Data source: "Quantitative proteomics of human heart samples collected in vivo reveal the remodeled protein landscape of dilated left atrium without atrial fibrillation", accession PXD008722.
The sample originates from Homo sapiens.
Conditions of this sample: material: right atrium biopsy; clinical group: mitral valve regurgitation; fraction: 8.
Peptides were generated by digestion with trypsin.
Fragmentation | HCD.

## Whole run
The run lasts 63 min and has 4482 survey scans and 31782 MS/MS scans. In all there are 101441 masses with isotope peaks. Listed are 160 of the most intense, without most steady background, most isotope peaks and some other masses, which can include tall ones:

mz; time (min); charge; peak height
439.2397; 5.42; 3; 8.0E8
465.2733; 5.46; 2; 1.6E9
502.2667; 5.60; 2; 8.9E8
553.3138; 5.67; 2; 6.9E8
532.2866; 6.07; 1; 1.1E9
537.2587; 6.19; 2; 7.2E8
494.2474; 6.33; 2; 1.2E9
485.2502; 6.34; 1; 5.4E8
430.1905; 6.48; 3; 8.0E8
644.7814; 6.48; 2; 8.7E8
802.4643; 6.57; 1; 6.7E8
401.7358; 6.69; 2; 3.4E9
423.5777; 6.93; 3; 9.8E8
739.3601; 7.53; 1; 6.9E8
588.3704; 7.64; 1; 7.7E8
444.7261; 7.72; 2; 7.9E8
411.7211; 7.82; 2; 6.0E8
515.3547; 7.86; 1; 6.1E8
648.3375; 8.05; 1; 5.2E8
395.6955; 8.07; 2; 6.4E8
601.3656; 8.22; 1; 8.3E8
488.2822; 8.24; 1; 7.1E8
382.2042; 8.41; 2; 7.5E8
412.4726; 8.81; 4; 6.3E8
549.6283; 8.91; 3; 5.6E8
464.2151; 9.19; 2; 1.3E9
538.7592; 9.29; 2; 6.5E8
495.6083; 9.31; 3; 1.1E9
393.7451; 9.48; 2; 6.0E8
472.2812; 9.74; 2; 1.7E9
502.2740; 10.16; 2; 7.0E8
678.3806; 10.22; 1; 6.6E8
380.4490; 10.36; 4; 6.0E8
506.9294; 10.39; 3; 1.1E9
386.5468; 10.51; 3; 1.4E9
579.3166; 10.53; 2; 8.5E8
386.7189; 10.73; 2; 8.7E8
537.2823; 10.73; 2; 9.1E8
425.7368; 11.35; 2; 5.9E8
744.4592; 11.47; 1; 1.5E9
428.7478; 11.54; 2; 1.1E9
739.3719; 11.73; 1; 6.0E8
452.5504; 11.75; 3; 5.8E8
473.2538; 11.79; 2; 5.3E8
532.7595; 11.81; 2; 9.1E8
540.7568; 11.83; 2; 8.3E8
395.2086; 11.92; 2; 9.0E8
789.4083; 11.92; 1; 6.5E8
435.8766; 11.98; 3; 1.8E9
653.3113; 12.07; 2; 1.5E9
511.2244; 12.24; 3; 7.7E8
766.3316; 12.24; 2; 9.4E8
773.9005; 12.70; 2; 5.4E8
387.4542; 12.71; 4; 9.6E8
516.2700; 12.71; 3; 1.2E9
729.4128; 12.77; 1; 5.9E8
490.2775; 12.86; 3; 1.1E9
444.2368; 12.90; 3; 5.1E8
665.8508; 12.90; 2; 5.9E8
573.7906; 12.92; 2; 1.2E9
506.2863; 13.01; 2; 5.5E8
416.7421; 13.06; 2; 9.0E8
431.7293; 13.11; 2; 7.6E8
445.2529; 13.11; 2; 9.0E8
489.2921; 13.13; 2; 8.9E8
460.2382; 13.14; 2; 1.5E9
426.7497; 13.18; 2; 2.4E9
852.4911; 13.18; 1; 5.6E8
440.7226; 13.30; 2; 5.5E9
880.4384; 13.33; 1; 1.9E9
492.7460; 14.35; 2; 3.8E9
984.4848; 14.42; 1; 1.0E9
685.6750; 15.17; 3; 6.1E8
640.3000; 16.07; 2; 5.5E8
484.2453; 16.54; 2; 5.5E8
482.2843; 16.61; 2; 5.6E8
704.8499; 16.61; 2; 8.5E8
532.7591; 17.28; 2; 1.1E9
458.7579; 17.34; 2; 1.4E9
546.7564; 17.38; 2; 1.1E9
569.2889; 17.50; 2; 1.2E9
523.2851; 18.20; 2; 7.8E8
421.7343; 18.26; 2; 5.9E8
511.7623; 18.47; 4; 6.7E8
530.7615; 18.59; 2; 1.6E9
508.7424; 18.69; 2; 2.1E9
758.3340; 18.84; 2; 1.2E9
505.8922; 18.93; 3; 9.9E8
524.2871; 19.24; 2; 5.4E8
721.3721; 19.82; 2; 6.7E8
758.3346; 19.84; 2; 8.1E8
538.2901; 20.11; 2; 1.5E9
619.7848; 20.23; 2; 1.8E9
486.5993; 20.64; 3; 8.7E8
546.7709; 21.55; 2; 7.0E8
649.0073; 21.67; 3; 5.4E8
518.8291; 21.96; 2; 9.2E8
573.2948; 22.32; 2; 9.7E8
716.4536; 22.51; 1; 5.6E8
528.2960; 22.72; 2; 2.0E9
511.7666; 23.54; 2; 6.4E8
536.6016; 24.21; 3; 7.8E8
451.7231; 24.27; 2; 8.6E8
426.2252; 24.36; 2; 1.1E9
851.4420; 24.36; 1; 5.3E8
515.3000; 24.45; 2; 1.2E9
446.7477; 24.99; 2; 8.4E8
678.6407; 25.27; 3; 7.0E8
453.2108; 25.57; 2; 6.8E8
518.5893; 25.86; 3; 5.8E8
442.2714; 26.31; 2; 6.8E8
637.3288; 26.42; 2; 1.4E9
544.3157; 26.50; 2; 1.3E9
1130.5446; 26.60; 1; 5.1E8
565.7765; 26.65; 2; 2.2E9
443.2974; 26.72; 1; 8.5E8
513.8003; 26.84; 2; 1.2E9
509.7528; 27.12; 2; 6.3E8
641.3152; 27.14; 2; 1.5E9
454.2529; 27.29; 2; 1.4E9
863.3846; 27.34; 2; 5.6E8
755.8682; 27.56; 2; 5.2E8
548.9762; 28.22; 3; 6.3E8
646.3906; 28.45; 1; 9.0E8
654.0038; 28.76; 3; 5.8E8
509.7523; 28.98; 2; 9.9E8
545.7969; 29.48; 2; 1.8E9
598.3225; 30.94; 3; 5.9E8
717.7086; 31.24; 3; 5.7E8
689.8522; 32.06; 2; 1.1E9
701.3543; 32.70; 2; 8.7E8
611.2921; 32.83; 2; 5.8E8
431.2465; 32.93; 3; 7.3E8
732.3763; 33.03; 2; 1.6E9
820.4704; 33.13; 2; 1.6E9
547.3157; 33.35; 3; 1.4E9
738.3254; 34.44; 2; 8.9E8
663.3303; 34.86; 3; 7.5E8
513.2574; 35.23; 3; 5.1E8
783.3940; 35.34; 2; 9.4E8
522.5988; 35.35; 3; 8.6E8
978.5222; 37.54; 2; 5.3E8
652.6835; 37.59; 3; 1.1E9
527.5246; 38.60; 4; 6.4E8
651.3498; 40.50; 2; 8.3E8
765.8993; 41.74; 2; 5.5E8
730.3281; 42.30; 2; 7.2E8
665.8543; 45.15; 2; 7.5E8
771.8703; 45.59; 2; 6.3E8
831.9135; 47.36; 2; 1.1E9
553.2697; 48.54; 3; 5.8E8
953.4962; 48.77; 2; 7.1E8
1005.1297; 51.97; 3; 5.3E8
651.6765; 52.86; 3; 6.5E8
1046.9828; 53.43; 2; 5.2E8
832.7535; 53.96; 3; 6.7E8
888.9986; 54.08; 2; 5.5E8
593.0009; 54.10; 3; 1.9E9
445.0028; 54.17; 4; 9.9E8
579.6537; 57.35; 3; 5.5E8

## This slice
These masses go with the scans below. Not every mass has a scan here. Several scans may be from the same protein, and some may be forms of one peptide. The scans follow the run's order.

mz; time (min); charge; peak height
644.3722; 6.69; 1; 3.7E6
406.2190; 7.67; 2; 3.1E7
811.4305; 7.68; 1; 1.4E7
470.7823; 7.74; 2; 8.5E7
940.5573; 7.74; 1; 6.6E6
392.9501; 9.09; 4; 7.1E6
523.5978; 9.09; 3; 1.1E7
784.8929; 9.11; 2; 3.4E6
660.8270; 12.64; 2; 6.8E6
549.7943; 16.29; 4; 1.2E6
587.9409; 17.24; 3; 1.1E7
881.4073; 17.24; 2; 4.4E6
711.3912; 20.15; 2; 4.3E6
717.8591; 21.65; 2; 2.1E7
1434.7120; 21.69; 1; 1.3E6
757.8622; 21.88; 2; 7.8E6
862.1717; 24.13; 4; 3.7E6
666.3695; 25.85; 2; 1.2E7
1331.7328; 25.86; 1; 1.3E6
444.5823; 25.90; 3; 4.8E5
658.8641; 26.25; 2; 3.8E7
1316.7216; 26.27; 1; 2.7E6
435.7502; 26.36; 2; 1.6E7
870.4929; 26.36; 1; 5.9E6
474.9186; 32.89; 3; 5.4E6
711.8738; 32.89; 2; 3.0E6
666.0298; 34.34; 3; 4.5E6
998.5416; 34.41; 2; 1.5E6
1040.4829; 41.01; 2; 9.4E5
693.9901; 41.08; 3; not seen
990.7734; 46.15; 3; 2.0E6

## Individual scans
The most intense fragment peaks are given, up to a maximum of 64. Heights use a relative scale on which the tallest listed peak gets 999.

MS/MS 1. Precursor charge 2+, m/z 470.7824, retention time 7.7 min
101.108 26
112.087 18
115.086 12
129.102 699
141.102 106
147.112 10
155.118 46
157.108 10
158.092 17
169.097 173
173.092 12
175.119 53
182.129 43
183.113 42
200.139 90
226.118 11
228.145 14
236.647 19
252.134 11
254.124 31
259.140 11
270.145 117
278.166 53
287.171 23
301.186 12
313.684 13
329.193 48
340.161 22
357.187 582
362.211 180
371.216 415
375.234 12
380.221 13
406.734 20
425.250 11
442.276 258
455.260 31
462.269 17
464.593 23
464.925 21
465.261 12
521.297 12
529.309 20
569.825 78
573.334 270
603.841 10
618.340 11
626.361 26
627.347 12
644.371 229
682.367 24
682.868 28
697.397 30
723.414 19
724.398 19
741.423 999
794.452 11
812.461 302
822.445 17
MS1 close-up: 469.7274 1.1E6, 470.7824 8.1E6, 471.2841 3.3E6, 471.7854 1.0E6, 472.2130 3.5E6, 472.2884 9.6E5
Ranking:
* KAPATPVTR - 0.99
From: Nascent polypeptide-associated complex subunit alpha, muscle-specific form (NACA, E9PAV3)
Peaks accounted for: a1 at 101.108 | imm R-NH3 at 112.087 | AP-CO internal at 141.102 | y1-H2O at 157.108 | y1-NH3 at 158.092 | AP internal at 169.097 | AT internal at 173.092 | y1 at 175.119 | b2-H2O at 182.129 | b2-NH3 at 183.113 | b2 at 200.139 | y4++ at 236.647 | PAT-H2O internal at 252.134 | y2-NH3 at 259.140 | PAT internal at 270.145 | y5-H2O++ at 278.166 | y5++ at 287.171 | y6-H2O++ at 313.684 | y7-H2O++ at 362.211 | y7++ at 371.216 | y3 at 375.234 | y8++ at 406.734 | y4-NH3 at 455.260 | precursor-NH3++ at 462.269 | y5 at 573.334 | y6-H2O at 626.361 | y6-NH3 at 627.347 | y6 at 644.371 | y7-H2O at 723.414 | y7-NH3 at 724.398 | y7 at 741.423 | y8-H2O at 794.452 | y8 at 812.461

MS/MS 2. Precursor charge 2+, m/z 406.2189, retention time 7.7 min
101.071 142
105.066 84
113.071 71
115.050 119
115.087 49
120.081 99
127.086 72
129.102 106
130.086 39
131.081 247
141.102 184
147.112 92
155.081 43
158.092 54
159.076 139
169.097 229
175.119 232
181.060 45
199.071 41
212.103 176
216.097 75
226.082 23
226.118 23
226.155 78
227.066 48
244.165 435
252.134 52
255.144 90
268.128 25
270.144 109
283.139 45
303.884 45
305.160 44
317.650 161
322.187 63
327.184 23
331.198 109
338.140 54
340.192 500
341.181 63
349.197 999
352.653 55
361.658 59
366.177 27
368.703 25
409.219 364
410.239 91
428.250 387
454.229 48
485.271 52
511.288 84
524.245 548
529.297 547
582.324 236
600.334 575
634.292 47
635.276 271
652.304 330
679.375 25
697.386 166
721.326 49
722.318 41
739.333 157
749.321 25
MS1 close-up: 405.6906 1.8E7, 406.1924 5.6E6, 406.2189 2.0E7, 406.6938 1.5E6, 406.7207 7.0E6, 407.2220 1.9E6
Ranking:
* GGPATPSPK - 0.99
From: Nascent polypeptide-associated complex subunit alpha, muscle-specific form (NACA, E9PAV3)
Peaks accounted for: b2 at 115.050 | GP-CO internal at 127.086 | y1-H2O at 129.102 | y1-NH3 at 130.086 | PA-CO internal at 141.102 | y1 at 147.112 | GP internal at 155.081 | PA internal at 169.097 | b3 at 212.103 | GPA internal at 226.118 | y2-H2O at 226.155 | y2 at 244.165 | PAT-H2O internal at 252.134 | a4 at 255.144 | PAT internal at 270.144 | b4 at 283.139 | y3 at 331.198 | y7-H2O++ at 340.192 | y7++ at 349.197 | b5-H2O at 366.177 | y8-H2O++ at 368.703 | y4-H2O at 410.239 | y4 at 428.250 | PATPS internal at 454.229 | y5-H2O at 511.288 | y5 at 529.297 | y6-H2O at 582.324 | y6 at 600.334 | y7-H2O at 679.375 | y7 at 697.386

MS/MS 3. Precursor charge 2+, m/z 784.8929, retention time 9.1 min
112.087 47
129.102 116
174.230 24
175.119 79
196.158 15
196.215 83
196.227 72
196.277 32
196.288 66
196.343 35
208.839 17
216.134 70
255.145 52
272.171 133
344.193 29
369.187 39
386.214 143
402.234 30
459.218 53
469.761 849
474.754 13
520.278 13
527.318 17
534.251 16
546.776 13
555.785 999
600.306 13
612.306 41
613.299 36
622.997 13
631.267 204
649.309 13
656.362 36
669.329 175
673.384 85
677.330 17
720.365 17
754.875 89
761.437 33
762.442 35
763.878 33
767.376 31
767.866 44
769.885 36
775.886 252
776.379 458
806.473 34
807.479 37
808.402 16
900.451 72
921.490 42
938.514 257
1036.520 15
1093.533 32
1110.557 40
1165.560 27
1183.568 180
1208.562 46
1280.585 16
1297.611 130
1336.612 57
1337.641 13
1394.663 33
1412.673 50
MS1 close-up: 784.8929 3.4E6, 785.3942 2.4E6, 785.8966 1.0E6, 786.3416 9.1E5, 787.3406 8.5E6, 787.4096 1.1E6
Ranking:
* SKQDGDLRGPENPR - 0.99
From: Muscular LMNA-interacting protein (MLIP, Q5VWP3)
Peaks accounted for: imm R-NH3 at 112.087 | y1 at 175.119 | b2 at 216.134 | y2-NH3 at 255.145 | y2 at 272.171 | b3 at 344.193 | y3-NH3 at 369.187 | y3 at 386.214 | b4 at 459.218 | y8++ at 469.761 | y10-H2O++ at 546.776 | y10++ at 555.785 | y5 at 612.306 | y11++ at 613.299 | b6 at 631.267 | b12++ at 649.309 | y6 at 669.329 | y12++ at 677.330 | precursor-H2O++ at 775.886 | precursor-NH3++ at 776.379 | y7-NH3 at 808.402 | b8 at 900.451 | y8-NH3 at 921.490 | y8 at 938.514 | b10-H2O at 1036.520 | y10-NH3 at 1093.533 | y10 at 1110.557 | b11-H2O at 1165.560 | b11 at 1183.568 | y11-NH3 at 1208.562 | b12-NH3 at 1280.585 | b12 at 1297.611 | y12-NH3 at 1336.612 | b13 at 1394.663

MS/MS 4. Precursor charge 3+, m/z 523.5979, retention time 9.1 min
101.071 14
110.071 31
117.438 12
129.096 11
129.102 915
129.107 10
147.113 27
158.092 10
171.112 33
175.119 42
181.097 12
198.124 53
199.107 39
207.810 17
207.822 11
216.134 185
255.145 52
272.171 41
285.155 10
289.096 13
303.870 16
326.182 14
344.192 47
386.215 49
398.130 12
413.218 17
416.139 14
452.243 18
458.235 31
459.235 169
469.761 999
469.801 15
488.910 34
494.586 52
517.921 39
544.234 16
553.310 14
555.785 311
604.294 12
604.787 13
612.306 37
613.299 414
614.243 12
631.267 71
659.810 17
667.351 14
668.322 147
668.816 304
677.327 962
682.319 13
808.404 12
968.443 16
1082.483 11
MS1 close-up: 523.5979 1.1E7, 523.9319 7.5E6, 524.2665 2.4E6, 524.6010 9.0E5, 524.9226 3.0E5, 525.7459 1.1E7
The same neutral mass as scan 3, in a different charge state and at about the same time. The peaks in common include scan 3's y1, y2, y3, y5, y8++, y10++, y11++ and y12++.
Ranking:
* SKQDGDLRGPENPR - 0.99
From: Muscular LMNA-interacting protein (MLIP, Q5VWP3)
Peaks accounted for: imm Q at 101.071 | y1-NH3 at 158.092 | y1 at 175.119 | b2-H2O at 198.124 | b2-NH3 at 199.107 | b2 at 216.134 | y2-NH3 at 255.145 | y2 at 272.171 | b3-H2O at 326.182 | b3 at 344.192 | y3 at 386.215 | y7++ at 413.218 | QDGD internal at 416.139 | y8++ at 469.761 | y13+++ at 494.586 | precursor-NH3+++ at 517.921 | y10++ at 555.785 | y11-H2O++ at 604.294 | y11-NH3++ at 604.787 | y5 at 612.306 | y11++ at 613.299 | b6-NH3 at 614.243 | b6 at 631.267 | y12-H2O++ at 668.322 | y12-NH3++ at 668.816 | y12++ at 677.327 | y7-NH3 at 808.404

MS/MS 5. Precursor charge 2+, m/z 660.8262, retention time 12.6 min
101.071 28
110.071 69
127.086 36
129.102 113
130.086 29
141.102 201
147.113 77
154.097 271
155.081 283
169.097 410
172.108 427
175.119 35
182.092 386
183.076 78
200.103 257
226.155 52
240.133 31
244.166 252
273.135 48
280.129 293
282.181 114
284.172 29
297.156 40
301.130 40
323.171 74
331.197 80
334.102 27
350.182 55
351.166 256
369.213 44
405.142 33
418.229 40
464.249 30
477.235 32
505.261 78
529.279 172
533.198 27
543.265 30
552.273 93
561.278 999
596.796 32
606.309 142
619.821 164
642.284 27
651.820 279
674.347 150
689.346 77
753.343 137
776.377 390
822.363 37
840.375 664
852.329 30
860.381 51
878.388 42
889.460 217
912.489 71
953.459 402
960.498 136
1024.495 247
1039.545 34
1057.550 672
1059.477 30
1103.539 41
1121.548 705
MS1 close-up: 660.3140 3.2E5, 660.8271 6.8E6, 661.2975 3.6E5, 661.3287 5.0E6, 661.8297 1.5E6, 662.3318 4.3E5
Ranking:
* QAPALSM[Oxidation]TSSSPK - 0.99
From: Nascent polypeptide-associated complex subunit alpha, muscle-specific form (NACA, E9PAV3)
Peaks accounted for: a1 at 101.071 | y1-H2O at 129.102 | y1-NH3 at 130.086 | AP-CO internal at 141.102 | y1 at 147.113 | AP internal at 169.097 | a2 at 172.108 | b2-H2O at 182.092 | b2-NH3 at 183.076 | b2 at 200.103 | y2-H2O at 226.155 | APA internal at 240.133 | y2 at 244.166 | b3-NH3 at 280.129 | PAL internal at 282.181 | b3 at 297.156 | y3 at 331.197 | b4-H2O at 350.182 | b4-NH3 at 351.166 | PALS internal at 369.213 | y4 at 418.229 | b5-NH3 at 464.249 | y9++ at 477.235 | y5 at 505.261 | y11-CH4SO++ at 529.279 | y11-H2O++ at 552.273 | y11++ at 561.278 | y12++ at 596.796 | y6 at 606.309 | precursor-H2O++ at 651.820 | y7-CH4SO at 689.346 | y7 at 753.343 | y8-CH4SO at 776.377 | y8-H2O at 822.363 | y8 at 840.375 | y9-CH4SO at 889.460 | y9 at 953.459 | y10-CH4SO at 960.498 | y10 at 1024.495 | y11-CH4SO at 1057.550 | b11-H2O at 1059.477 | y11-H2O at 1103.539 | y11 at 1121.548

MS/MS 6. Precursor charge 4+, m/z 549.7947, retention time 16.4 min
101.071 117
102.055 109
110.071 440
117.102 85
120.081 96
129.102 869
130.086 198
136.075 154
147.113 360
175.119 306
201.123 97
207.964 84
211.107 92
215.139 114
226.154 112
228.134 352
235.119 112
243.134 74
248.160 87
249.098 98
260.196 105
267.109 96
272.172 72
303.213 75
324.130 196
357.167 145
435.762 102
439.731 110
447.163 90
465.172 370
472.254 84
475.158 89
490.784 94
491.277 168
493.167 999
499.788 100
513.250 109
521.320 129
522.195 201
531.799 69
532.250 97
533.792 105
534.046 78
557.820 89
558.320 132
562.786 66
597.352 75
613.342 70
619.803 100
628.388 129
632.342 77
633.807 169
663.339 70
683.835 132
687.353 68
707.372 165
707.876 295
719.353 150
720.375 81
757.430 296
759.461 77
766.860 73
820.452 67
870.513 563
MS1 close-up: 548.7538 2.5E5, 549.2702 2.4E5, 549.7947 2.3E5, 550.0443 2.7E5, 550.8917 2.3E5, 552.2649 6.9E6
Ranking:
* RTVQQHQM[Oxidation]VNQALKEEIK - 0.99
From: BolA-like protein 3 (BOLA3, Q53S33)
Peaks accounted for: imm Q at 101.071 | imm E at 102.055 | imm H at 110.071 | y1-H2O at 129.102 | y1-NH3 at 130.086 | y1 at 147.113 | y2 at 260.196 | b7++ at 439.731 | b8++ at 513.250 | precursor-CH4SO++++ at 533.792 | precursor-CH4SO++++ M+1 at 534.046 | b9++ at 562.786 | b5 at 613.342 | b10++ at 619.803 | b11++ at 683.835 | b12++ at 719.353 | y6 at 759.461

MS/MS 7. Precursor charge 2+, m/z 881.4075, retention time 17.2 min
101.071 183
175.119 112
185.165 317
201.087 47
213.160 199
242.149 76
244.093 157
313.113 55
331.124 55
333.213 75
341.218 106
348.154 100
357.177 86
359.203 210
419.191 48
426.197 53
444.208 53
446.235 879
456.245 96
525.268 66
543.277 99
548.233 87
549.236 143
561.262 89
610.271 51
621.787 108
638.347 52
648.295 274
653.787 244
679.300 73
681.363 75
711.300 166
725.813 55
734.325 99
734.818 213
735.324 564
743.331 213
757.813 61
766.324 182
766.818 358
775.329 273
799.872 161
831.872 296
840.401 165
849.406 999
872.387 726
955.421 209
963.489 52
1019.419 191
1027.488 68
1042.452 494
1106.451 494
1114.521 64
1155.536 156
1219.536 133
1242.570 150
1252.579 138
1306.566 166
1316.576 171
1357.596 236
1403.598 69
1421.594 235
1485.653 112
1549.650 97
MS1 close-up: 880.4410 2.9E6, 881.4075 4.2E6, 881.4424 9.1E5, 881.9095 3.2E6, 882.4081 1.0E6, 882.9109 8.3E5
Ranking:
* VLQDSLSM[Oxidation]HSSDSPSR - 0.99
From: Muscular LMNA-interacting protein (MLIP, Q5VWP3)
Peaks accounted for: imm Q at 101.071 | y1 at 175.119 | a2 at 185.165 | b2 at 213.160 | LQ internal at 242.149 | QD internal at 244.093 | QDS-H2O internal at 313.113 | QDS internal at 331.124 | b3 at 341.218 | LQD internal at 357.177 | y3 at 359.203 | LQDS internal at 444.208 | y4 at 446.235 | b4 at 456.245 | b5-H2O at 525.268 | b5 at 543.277 | y5 at 561.262 | y11++ at 610.271 | y12-CH4SO++ at 621.787 | b6-H2O at 638.347 | y6 at 648.295 | y12++ at 653.787 | y13-CH4SO++ at 679.300 | y13++ at 711.300 | y7 at 735.324 | y14-CH4SO++ at 743.331 | y14-H2O++ at 766.324 | y14-NH3++ at 766.818 | y14++ at 775.329 | y15-CH4SO++ at 799.872 | y15++ at 831.872 | precursor-CH4SO++ at 849.406 | y8 at 872.387 | y9-CH4SO at 955.421 | b9-CH4SO at 963.489 | y9 at 1019.419 | b9 at 1027.488 | y10-CH4SO at 1042.452 | y10 at 1106.451 | b10 at 1114.521 | y11-CH4SO at 1155.536 | y11 at 1219.536 | y12-CH4SO at 1242.570 | b12-CH4SO at 1252.579 | y12 at 1306.566 | b12 at 1316.576 | y13-CH4SO at 1357.596 | b13 at 1403.598 | y13 at 1421.594 | y14-CH4SO at 1485.653 | y14 at 1549.650

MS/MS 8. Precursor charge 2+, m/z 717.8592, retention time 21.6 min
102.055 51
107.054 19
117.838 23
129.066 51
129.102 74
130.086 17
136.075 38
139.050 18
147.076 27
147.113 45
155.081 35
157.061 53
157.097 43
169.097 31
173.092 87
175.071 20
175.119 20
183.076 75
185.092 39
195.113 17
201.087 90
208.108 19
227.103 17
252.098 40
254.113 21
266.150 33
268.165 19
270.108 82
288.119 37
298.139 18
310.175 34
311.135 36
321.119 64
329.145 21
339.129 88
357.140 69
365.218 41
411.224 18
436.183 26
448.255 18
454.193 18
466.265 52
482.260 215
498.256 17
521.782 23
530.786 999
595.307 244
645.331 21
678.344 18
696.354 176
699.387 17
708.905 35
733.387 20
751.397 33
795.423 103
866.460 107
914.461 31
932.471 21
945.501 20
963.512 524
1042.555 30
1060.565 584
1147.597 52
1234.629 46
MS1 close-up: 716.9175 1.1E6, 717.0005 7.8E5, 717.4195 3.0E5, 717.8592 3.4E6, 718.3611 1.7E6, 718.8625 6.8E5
Ranking:
* EASSPPAVTPSTYK - 0.99
From: Nascent polypeptide-associated complex subunit alpha, muscle-specific form (NACA, E9PAV3)
Peaks accounted for: a1 at 102.055 | y1-H2O at 129.102 | y1-NH3 at 130.086 | imm Y at 136.075 | SS-CO internal at 147.076 | y1 at 147.113 | SS-H2O internal at 157.061 | SP-CO internal at 157.097 | PA internal at 169.097 | a2 at 173.092 | SS internal at 175.071 | b2-H2O at 183.076 | SP internal at 185.092 | PP internal at 195.113 | b2 at 201.087 | PPA internal at 266.150 | PAV internal at 268.165 | b3-H2O at 270.108 | b3 at 288.119 | y2 at 310.175 | b4-H2O at 357.140 | PPAV internal at 365.218 | y3 at 411.224 | b5-H2O at 454.193 | PPAVT internal at 466.265 | y9++ at 482.260 | y4 at 498.256 | y10-H2O++ at 521.782 | y10++ at 530.786 | y5 at 595.307 | y6-H2O at 678.344 | y6 at 696.354 | y7 at 795.423 | y8 at 866.460 | y9-H2O at 945.501 | y9 at 963.512 | y10-H2O at 1042.555 | y10 at 1060.565 | y11 at 1147.597 | y12 at 1234.629

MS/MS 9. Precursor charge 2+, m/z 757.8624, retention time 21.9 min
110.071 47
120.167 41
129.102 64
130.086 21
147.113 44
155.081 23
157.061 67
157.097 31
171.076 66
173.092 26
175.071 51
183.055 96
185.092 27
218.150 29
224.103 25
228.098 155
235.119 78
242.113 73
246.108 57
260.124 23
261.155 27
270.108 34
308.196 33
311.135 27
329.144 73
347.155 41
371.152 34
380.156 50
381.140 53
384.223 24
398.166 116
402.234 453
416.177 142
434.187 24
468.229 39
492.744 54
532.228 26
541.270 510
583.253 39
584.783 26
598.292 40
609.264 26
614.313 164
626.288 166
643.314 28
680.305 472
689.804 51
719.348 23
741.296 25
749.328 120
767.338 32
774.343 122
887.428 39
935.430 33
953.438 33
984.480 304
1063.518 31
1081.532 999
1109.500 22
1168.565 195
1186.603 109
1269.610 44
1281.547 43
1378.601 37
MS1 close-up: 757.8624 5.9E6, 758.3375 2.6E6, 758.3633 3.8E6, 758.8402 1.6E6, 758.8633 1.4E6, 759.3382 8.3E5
Ranking:
* SSATSPPIC[Carbamidomethyl]PDPSAK - 0.99
From: Nascent polypeptide-associated complex subunit alpha, muscle-specific form (NACA, E9PAV3)
Peaks accounted for: y1-H2O at 129.102 | y1-NH3 at 130.086 | y1 at 147.113 | AT-H2O internal at 155.081 | b2-H2O at 157.061 | SP-CO internal at 157.097 | AT internal at 173.092 | b2 at 175.071 | SP internal at 185.092 | y2 at 218.150 | b3-H2O at 228.098 | SAT-H2O internal at 242.113 | b3 at 246.108 | SAT internal at 260.124 | PPI internal at 308.196 | b4-H2O at 329.144 | b4 at 347.155 | DPSA internal at 371.152 | y4-H2O at 384.223 | y4 at 402.234 | b5-H2O at 416.177 | b5 at 434.187 | PPIC[Carbamidomethyl] internal at 468.229 | y9++ at 492.744 | y10++ at 541.270 | PIC[Carbamidomethyl]PD internal at 583.253 | y11++ at 584.783 | y6 at 614.313 | PPIC[Carbamidomethyl]PD internal at 680.305 | y7 at 774.343 | y8 at 887.428 | y9 at 984.480 | y10-H2O at 1063.518 | y10 at 1081.532 | y11 at 1168.565 | y12 at 1269.610
Apparently also in the isolation window: HPGDFGADAQGAMNK, 2+, precursor 758.34. Ions: b2 at 235.119 | y2 at 261.155 | y7 at 719.348 | y11 at 1109.500 | y13 at 1281.547 | y14 at 1378.601

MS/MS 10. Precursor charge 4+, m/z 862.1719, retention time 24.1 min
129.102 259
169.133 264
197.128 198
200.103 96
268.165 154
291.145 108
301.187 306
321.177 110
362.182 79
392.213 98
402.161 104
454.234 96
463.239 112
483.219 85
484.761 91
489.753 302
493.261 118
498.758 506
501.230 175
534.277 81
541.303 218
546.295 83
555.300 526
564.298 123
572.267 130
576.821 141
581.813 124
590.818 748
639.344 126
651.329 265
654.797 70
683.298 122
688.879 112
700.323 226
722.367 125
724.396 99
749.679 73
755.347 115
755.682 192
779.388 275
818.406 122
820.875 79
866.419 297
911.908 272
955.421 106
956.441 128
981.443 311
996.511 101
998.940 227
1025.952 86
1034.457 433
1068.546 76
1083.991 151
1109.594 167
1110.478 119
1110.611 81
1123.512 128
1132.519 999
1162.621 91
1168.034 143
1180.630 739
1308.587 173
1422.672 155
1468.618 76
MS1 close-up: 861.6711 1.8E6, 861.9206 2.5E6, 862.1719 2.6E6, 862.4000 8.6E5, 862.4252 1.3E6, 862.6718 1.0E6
Ranking:
* KVDGISHTSALAPVASSPKEC[Carbamidomethyl]PTEDSGASATASSK picked at isotope +2 - 0.99
From: Nascent polypeptide-associated complex subunit alpha, muscle-specific form (NACA, E9PAV3)
Peaks accounted for: y1-H2O at 129.102 | PV-CO internal at 169.133 | PV internal at 197.128 | APV internal at 268.165 | y3 at 321.177 | y4 at 392.213 | b9-H2O++ at 454.234 | b9++ at 463.239 | b10-H2O++ at 489.753 | y5 at 493.261 | b10++ at 498.758 | b11++ at 555.300 | y6 at 564.298 | b12-H2O++ at 581.813 | b12++ at 590.818 | b13++ at 639.344 | y7 at 651.329 | y14++ at 654.797 | b14++ at 688.879 | y8 at 722.367 | b15++ at 724.396 | y23+++ at 755.347 | y23+++ M+1 at 755.682 | y9 at 779.388 | y10 at 866.419 | y18++ at 911.908 | y19++ at 955.421 | y11 at 981.443 | b10 at 996.511 | y20++ at 998.940 | y21-NH3++ at 1025.952 | y21++ at 1034.457 | b21++ at 1068.546 | y22++ at 1083.991 | b11 at 1109.594 | y12 at 1110.478 | y23-H2O++ at 1123.512 | y23++ at 1132.519 | b12-H2O at 1162.621 | y24++ at 1168.034 | b12 at 1180.630 | y14 at 1308.587 | y29++ at 1422.672 | y15 at 1468.618

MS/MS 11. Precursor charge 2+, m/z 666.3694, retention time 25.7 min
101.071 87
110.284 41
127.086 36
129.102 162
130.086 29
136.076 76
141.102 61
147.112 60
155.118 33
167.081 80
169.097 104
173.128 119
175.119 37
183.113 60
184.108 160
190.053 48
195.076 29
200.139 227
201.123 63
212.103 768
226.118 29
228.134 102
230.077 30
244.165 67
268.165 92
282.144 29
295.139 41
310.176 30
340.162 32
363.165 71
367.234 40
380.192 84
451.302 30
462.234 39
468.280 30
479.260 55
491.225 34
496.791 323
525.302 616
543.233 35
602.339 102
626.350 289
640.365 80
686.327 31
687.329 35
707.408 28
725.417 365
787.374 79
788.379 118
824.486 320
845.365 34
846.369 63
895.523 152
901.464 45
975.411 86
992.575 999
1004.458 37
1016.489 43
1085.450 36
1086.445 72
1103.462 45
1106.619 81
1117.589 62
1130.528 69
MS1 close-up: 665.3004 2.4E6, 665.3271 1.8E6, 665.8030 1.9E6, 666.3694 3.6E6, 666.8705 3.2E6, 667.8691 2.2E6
Ranking:
* GAPNPAVVTPPSPK - 0.99
From: Nascent polypeptide-associated complex subunit alpha, muscle-specific form (NACA, E9PAV3)
Peaks accounted for: a2 at 101.071 | y1-H2O at 129.102 | y1-NH3 at 130.086 | AP-CO internal at 141.102 | y1 at 147.112 | AP internal at 169.097 | VT-CO internal at 173.128 | VT-H2O internal at 183.113 | PN-CO internal at 184.108 | VT internal at 201.123 | PN internal at 212.103 | b3 at 226.118 | y2 at 244.165 | PAV internal at 268.165 | PPS internal at 282.144 | b4 at 340.162 | PAVV internal at 367.234 | APNP internal at 380.192 | PAVVT internal at 468.280 | PNPAV internal at 479.260 | b6-NH3 at 491.225 | y10++ at 496.791 | y5 at 525.302 | y12++ at 602.339 | y6 at 626.350 | y7-H2O at 707.408 | y7 at 725.417 | y8 at 824.486 | y9 at 895.523 | y10 at 992.575 | y11 at 1106.619

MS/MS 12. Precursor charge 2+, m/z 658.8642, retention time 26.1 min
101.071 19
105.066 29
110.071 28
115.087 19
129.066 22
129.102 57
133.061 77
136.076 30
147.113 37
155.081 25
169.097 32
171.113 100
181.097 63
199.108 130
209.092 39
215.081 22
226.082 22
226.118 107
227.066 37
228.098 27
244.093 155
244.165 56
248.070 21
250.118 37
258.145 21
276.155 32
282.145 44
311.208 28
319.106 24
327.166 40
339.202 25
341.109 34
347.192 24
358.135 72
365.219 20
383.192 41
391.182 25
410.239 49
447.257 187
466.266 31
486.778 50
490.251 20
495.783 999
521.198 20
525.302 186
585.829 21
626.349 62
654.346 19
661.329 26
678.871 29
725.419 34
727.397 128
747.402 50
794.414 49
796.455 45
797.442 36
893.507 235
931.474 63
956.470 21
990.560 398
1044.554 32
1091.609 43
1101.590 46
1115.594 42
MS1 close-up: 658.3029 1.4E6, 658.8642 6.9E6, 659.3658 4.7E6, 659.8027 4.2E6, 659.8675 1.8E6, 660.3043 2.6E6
Ranking:
* GAPTPPAVTPPSPK - 0.99
From: Nascent polypeptide-associated complex subunit alpha, muscle-specific form (NACA, E9PAV3)
Peaks accounted for: a2 at 101.071 | b2 at 129.066 | y1-H2O at 129.102 | y1 at 147.113 | AP internal at 169.097 | AV internal at 171.113 | PT-H2O internal at 181.097 | PT internal at 199.108 | b3 at 226.118 | y2 at 244.165 | PPS internal at 282.145 | b4 at 327.166 | PPAV internal at 365.219 | TPPS internal at 383.192 | y4-H2O at 410.239 | y9++ at 447.257 | PPAVT internal at 466.266 | y10-H2O++ at 486.778 | y10++ at 495.783 | y5 at 525.302 | y12-H2O++ at 585.829 | y6 at 626.349 | y7 at 725.419 | y8 at 796.455 | y9 at 893.507 | y10 at 990.560 | y11 at 1091.609
Apparently also in the isolation window: DQNYPGAIAIHHPNVAEK, 3+, precursor 658.67. Ions: b2 at 244.093 | y2 at 276.155 | y3 at 347.192 | b3 at 358.135 | b4 at 521.198 | y7 at 794.414 | y8 at 931.474 | y9 at 1044.554 | y10 at 1115.594

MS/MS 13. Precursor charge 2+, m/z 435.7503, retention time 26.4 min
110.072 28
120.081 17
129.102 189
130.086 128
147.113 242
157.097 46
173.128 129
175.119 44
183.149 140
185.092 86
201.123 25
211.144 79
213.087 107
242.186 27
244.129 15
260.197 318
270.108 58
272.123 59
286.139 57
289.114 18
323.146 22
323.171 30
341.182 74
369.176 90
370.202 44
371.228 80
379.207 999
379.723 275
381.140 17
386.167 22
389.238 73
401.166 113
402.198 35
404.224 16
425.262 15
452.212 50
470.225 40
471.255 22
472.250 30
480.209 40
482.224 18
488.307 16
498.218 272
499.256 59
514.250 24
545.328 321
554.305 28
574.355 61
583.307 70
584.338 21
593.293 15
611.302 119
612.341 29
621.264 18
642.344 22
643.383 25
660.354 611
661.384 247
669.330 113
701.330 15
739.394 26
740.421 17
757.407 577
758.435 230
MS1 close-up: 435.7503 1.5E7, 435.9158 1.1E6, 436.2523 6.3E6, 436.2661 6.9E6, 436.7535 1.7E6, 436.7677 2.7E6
Ranking:
* LPDGVEIK - 0.99
From: Heat shock protein beta-3 (HSPB3, Q12988)
Peaks accounted for: y1-H2O at 129.102 | y1-NH3 at 130.086 | y1 at 147.113 | GV internal at 157.097 | a2 at 183.149 | PD-CO internal at 185.092 | b2 at 211.144 | PD internal at 213.087 | y2-H2O at 242.186 | y2 at 260.197 | PDG internal at 270.108 | DGV internal at 272.123 | GVE internal at 286.139 | PDGV internal at 369.176 | y7-H2O++ at 370.202 | y3-H2O at 371.228 | y7++ at 379.207 | y3 at 389.238 | DGVE internal at 401.166 | y4 at 488.307 | PDGVE internal at 498.218 | y5 at 545.328 | a6 at 583.307 | b6-H2O at 593.293 | b6 at 611.302 | y6-H2O at 642.344 | y6 at 660.354 | y7-H2O at 739.394 | y7 at 757.407

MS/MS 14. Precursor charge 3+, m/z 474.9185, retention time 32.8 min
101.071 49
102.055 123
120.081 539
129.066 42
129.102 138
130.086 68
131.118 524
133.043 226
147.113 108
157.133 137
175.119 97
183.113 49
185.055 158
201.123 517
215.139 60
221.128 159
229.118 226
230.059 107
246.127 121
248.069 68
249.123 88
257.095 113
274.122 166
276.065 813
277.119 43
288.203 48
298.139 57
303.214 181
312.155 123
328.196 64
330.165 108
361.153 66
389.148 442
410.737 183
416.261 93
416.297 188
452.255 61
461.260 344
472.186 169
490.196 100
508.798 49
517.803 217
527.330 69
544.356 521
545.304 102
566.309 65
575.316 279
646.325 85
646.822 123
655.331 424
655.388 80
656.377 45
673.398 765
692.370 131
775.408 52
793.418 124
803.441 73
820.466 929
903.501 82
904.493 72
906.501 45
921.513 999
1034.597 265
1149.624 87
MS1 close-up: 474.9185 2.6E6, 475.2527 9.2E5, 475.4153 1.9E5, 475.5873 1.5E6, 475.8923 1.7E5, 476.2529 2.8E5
Ranking:
* LC[Carbamidomethyl]DLTFEQIRK - 0.99
From: Glycerophosphodiester phosphodiesterase 1 (GDE1, Q9NZC3)
Peaks accounted for: imm Q at 101.071 | imm E at 102.055 | imm F at 120.081 | y1-H2O at 129.102 | y1-NH3 at 130.086 | imm C(cam) at 133.043 | y1 at 147.113 | DL-CO internal at 201.123 | LT internal at 215.139 | TF-CO internal at 221.128 | DL internal at 229.118 | a2 at 246.127 | C[Carbamidomethyl]D-CO internal at 248.069 | TF internal at 249.123 | b2 at 274.122 | C[Carbamidomethyl]D internal at 276.065 | FE internal at 277.119 | y2 at 303.214 | DLT-H2O internal at 312.155 | y5-H2O++ at 328.196 | DLT internal at 330.165 | a3 at 361.153 | b3 at 389.148 | y6++ at 410.737 | y3 at 416.297 | y7-H2O++ at 452.255 | y7++ at 461.260 | C[Carbamidomethyl]DLT internal at 490.196 | y8-H2O++ at 508.798 | y8++ at 517.803 | y4-NH3 at 527.330 | y4 at 544.356 | y9-H2O++ at 566.309 | y9++ at 575.316 | y10-H2O++ at 646.325 | y10-NH3++ at 646.822 | y10++ at 655.331 | y5-H2O at 655.388 | y5-NH3 at 656.377 | y5 at 673.398 | y6-NH3 at 803.441 | y6 at 820.466 | y7-H2O at 903.501 | y7-NH3 at 904.493 | y7 at 921.513 | y8 at 1034.597 | y9 at 1149.624

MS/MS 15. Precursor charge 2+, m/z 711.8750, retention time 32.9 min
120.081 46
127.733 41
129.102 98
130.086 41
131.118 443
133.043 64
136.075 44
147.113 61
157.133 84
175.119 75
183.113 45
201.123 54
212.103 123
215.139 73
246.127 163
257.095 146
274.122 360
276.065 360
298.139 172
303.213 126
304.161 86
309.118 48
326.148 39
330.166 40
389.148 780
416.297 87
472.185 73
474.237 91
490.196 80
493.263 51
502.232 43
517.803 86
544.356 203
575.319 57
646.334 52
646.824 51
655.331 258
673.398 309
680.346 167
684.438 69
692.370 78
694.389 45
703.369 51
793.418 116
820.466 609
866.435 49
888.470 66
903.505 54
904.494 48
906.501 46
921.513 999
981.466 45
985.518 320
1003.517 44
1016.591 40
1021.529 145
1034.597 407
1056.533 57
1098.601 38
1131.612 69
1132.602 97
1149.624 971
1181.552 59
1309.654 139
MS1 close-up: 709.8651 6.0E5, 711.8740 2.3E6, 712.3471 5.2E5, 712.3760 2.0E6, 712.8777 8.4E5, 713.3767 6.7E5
Same neutral mass as scan 14, in a different charge state and at about the same time. Recurring here: scan 14's y5, y6, y7, y8, y8++, y9, y9++ and y10++.
Ranking:
* LC[Carbamidomethyl]DLTFEQIRK - 0.99
From: Glycerophosphodiester phosphodiesterase 1 (GDE1, Q9NZC3)
Peaks accounted for: imm F at 120.081 | y1-H2O at 129.102 | y1-NH3 at 130.086 | imm C(cam) at 133.043 | y1 at 147.113 | LT internal at 215.139 | a2 at 246.127 | b2 at 274.122 | C[Carbamidomethyl]D internal at 276.065 | y2 at 303.213 | DLT internal at 330.166 | b3 at 389.148 | y3 at 416.297 | a4 at 474.237 | C[Carbamidomethyl]DLT internal at 490.196 | b4 at 502.232 | y8++ at 517.803 | y4 at 544.356 | y9++ at 575.319 | y10-NH3++ at 646.824 | y10++ at 655.331 | y5 at 673.398 | y6 at 820.466 | y7-H2O at 903.505 | y7-NH3 at 904.494 | y7 at 921.513 | y8-H2O at 1016.591 | y8 at 1034.597 | y9-H2O at 1131.612 | y9-NH3 at 1132.602 | y9 at 1149.624 | y10 at 1309.654

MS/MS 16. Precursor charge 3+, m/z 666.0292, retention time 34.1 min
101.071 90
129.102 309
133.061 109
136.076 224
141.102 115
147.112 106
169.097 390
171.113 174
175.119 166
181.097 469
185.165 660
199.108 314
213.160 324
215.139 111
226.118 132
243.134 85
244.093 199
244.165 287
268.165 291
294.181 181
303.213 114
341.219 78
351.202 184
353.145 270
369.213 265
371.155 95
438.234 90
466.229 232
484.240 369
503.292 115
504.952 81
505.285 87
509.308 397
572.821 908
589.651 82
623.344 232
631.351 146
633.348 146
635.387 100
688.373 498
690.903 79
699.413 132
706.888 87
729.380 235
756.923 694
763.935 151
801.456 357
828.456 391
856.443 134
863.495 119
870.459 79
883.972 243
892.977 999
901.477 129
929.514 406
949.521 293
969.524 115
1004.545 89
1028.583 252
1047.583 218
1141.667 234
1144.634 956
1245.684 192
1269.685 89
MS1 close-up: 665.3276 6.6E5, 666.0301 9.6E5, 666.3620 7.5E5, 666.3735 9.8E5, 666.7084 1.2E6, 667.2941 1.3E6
Ranking:
* GDPTLPAVTPPSPKEPPAPK - 0.90
From: Nascent polypeptide-associated complex subunit alpha, muscle-specific form (NACA, E9PAV3)
Peaks accounted for: y1-H2O at 129.102 | y1 at 147.112 | y2 at 244.165 | PAV internal at 268.165 | b4-H2O at 353.145 | PAVT internal at 369.213 | b4 at 371.155 | b5-H2O at 466.229 | b5 at 484.240 | y5 at 509.308 | y11++ at 572.821 | y12++ at 623.344 | y15++ at 756.923 | y8 at 863.495 | y10 at 1047.583 | y11 at 1144.634 | y12 at 1245.684

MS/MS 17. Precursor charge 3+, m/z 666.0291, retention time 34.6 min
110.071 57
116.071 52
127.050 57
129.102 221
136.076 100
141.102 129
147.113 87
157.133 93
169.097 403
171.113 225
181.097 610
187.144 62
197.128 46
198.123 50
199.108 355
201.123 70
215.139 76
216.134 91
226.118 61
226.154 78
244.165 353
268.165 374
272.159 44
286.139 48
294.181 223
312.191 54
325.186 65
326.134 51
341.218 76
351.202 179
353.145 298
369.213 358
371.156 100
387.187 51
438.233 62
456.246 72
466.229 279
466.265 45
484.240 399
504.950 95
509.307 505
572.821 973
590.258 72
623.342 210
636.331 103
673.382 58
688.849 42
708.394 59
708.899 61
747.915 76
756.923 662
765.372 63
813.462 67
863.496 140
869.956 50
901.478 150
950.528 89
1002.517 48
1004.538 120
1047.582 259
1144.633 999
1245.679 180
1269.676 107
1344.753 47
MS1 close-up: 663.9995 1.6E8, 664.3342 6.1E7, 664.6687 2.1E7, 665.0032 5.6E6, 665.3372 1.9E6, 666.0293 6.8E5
Same precursor as scan 16. Recurring here: scan 16's y5, y8, y10, y11, y11++, y12, y12++ and y15++.
Ranking:
* GDPTLPAVTPPSPKEPPAPK - 0.98
From: Nascent polypeptide-associated complex subunit alpha, muscle-specific form (NACA, E9PAV3)
Peaks accounted for: y1-H2O at 129.102 | PA-CO internal at 141.102 | y1 at 147.113 | PA internal at 169.097 | AV internal at 171.113 | PT-H2O internal at 181.097 | TL-CO internal at 187.144 | TL-H2O internal at 197.128 | PT internal at 199.108 | VT internal at 201.123 | TL internal at 215.139 | y2-H2O at 226.154 | y2 at 244.165 | PAV internal at 268.165 | AVT internal at 272.159 | PTL-H2O internal at 294.181 | PTL internal at 312.191 | b4-H2O at 353.145 | PAVT internal at 369.213 | b4 at 371.156 | a5 at 456.246 | b5-H2O at 466.229 | PAVTP internal at 466.265 | b5 at 484.240 | y5 at 509.307 | y11++ at 572.821 | y12++ at 623.342 | PPSPKE internal at 636.331 | y14++ at 708.394 | y14++ M+1 at 708.899 | y15-H2O++ at 747.915 | y15++ at 756.923 | y16++ at 813.462 | y8 at 863.496 | y9 at 950.528 | y10 at 1047.582 | y11 at 1144.633 | y12 at 1245.679 | y13 at 1344.753

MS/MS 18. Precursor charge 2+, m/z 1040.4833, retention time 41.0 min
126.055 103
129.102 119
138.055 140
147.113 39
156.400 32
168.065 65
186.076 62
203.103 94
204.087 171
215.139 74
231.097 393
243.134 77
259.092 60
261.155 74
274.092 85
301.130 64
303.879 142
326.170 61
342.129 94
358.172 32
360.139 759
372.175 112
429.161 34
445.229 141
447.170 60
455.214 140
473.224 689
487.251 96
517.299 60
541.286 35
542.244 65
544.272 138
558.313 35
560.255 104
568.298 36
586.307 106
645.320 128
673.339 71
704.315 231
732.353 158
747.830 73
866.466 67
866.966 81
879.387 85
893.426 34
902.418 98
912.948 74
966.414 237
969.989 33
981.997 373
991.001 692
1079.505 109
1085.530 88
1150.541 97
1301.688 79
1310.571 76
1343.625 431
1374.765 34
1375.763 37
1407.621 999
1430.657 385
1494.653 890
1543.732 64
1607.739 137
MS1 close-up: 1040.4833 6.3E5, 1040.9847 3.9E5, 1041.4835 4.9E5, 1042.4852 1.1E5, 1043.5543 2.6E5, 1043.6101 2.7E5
Ranking:
* TEELISPC[Carbamidomethyl]ALSM[Oxidation]STGPENK - 0.99
From: Muscular LMNA-interacting protein (MLIP, Q5VWP3)
Peaks accounted for: y1-H2O at 129.102 | y1 at 147.113 | a2 at 203.103 | EL-CO internal at 215.139 | b2 at 231.097 | EL internal at 243.134 | EE internal at 259.092 | y2 at 261.155 | b3-H2O at 342.129 | b3 at 360.139 | EEL internal at 372.175 | a4 at 445.229 | b4-H2O at 455.214 | b4 at 473.224 | y4 at 487.251 | y5 at 544.272 | a5 at 558.313 | b5-H2O at 568.298 | b5 at 586.307 | y6 at 645.320 | b6 at 673.339 | y13++ at 704.315 | y7 at 732.353 | y14++ at 747.830 | y8 at 879.387 | y9-CH4SO at 902.418 | y9 at 966.414 | y10 at 1079.505 | y11 at 1150.541 | y12 at 1310.571 | y13-CH4SO at 1343.625 | y13 at 1407.621 | y14-CH4SO at 1430.657 | y14 at 1494.653 | y15-CH4SO at 1543.732 | y15 at 1607.739

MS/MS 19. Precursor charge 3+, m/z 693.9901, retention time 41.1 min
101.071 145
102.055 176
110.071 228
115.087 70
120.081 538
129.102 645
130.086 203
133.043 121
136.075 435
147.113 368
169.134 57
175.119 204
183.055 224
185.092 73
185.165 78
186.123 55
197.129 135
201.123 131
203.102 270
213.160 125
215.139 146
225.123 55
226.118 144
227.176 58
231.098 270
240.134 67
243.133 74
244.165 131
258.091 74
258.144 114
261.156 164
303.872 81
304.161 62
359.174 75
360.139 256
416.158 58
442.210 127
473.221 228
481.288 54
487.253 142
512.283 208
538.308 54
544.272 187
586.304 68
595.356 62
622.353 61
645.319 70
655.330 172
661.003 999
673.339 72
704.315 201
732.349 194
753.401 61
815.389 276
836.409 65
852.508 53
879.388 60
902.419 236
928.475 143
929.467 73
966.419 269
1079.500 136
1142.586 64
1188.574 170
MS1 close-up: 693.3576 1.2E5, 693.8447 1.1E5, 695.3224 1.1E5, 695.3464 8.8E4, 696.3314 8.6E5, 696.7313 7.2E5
The same neutral mass as scan 18, at another charge and at about the same time. The peaks in common include scan 18's y4, y5, y6, y7, y8, y9, y10 and y13++.
Ranking:
* TEELISPC[Carbamidomethyl]ALSM[Oxidation]STGPENK - 0.99
From: Muscular LMNA-interacting protein (MLIP, Q5VWP3)
Peaks accounted for: imm E at 102.055 | y1-H2O at 129.102 | y1-NH3 at 130.086 | imm C(cam) at 133.043 | y1 at 147.113 | a2 at 203.102 | b2 at 231.098 | y2 at 261.156 | b3 at 360.139 | SPC[Carbamidomethyl]A internal at 416.158 | PC[Carbamidomethyl]AL internal at 442.210 | b4 at 473.221 | y4 at 487.253 | y5 at 544.272 | b5 at 586.304 | y6 at 645.319 | b6-H2O at 655.330 | b6 at 673.339 | y13++ at 704.315 | y7 at 732.349 | y8-CH4SO at 815.389 | y8 at 879.388 | y9-CH4SO at 902.419 | y9 at 966.419 | y10 at 1079.500

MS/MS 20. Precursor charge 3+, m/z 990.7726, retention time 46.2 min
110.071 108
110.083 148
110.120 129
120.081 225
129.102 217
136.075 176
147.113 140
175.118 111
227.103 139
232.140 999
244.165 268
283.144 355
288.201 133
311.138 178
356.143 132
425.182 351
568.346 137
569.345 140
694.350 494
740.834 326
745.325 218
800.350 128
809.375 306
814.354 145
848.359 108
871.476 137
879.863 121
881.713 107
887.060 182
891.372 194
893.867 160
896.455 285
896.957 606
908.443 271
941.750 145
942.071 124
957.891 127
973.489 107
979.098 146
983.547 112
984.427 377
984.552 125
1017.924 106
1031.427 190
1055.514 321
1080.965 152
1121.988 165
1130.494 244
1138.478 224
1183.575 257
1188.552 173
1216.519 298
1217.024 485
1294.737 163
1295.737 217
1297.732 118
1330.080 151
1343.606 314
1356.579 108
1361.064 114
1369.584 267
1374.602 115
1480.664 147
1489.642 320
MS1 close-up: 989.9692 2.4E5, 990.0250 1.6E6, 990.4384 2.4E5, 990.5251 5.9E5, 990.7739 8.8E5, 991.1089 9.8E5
Ranking:
* FYNIGDQRGHGEDHC[Carbamidomethyl]QFVDSFLDGR picked at isotope +1 - 0.99
From: Target of Nesh-SH3 (ABI3BP, Q7Z7G0)
Peaks accounted for: imm H at 110.071 | imm F at 120.081 | imm Y at 136.075 | y1 at 175.118 | y2 at 232.140 | a2 at 283.144 | b2 at 311.138 | b3 at 425.182 | y6 at 694.350 | y12++ at 740.834 | b13++ at 745.325 | y7 at 809.375 | y23+++ at 887.060 | y15++ at 891.372 | b15++ at 893.867 | y8 at 908.443 | b16++ at 957.891 | precursor-H2O+++ at 984.427 | b17++ at 1031.427 | y9 at 1055.514 | b18++ at 1080.965 | y19-NH3++ at 1121.988 | y19++ at 1130.494 | b19++ at 1138.478 | y10 at 1183.575 | b10 at 1188.552 | y21++ at 1216.519 | y21++ M+1 at 1217.024 | y23++ at 1330.080 | y11 at 1343.606 | b23-NH3++ at 1361.064 | b23++ at 1369.584 | b12 at 1374.602 | y12 at 1480.664 | b13 at 1489.642

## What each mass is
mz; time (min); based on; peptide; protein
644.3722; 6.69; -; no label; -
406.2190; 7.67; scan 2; GGPATPSPK; NACA
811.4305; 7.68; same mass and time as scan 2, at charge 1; GGPATPSPK; NACA
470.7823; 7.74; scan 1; KAPATPVTR; NACA
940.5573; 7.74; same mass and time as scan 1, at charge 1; KAPATPVTR; NACA
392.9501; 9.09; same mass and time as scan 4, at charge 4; SKQDGDLRGPENPR; MLIP
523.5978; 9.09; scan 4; SKQDGDLRGPENPR; MLIP
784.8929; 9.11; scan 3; SKQDGDLRGPENPR; MLIP
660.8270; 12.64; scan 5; QAPALSM[Oxidation]TSSSPK; NACA
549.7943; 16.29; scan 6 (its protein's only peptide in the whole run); RTVQQHQM[Oxidation]VNQALKEEIK; BOLA3 (rests on one peptide)
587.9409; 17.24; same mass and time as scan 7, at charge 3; VLQDSLSM[Oxidation]HSSDSPSR; MLIP
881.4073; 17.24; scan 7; VLQDSLSM[Oxidation]HSSDSPSR; MLIP
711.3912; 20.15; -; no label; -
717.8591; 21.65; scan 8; EASSPPAVTPSTYK; NACA
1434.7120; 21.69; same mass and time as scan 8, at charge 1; EASSPPAVTPSTYK; NACA
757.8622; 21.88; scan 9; SSATSPPIC[Carbamidomethyl]PDPSAK; NACA
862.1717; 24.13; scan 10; KVDGISHTSALAPVASSPKEC[Carbamidomethyl]PTEDSGASATASSK picked at isotope +2; NACA
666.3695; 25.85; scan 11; GAPNPAVVTPPSPK; NACA
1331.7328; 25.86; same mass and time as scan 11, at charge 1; GAPNPAVVTPPSPK; NACA
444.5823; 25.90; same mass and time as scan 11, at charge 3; GAPNPAVVTPPSPK; NACA
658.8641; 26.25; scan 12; GAPTPPAVTPPSPK; NACA
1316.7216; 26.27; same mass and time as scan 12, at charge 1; GAPTPPAVTPPSPK; NACA
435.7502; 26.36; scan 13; LPDGVEIK; HSPB3
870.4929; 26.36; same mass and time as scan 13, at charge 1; LPDGVEIK; HSPB3
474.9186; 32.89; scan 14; LC[Carbamidomethyl]DLTFEQIRK; GDE1
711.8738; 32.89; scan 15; LC[Carbamidomethyl]DLTFEQIRK; GDE1
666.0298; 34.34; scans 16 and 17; GDPTLPAVTPPSPKEPPAPK; NACA
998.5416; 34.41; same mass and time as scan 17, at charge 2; GDPTLPAVTPPSPKEPPAPK; NACA
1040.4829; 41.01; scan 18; TEELISPC[Carbamidomethyl]ALSM[Oxidation]STGPENK; MLIP
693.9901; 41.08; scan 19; TEELISPC[Carbamidomethyl]ALSM[Oxidation]STGPENK; MLIP
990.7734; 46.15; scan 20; FYNIGDQRGHGEDHC[Carbamidomethyl]QFVDSFLDGR picked at isotope +1; ABI3BP

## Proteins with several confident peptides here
- Scans 1, 2, 5, 8, 9, 10, 11, 12, 16 and 17: 9 peptides of Nascent polypeptide-associated complex subunit alpha, muscle-specific form (NACA, E9PAV3). These scans cover residues 750-784, 907-919, 952-960, 1007-1020, 1285-1298, 1414-1422, 1463-1482, 1578-1591 and 1709-1723 of its 2078 residues.
- Scans 3, 4, 7, 18 and 19: 3 peptides of Muscular LMNA-interacting protein (MLIP, Q5VWP3). These scans cover residues 564-577, 718-736 and 806-821 of its 993 residues.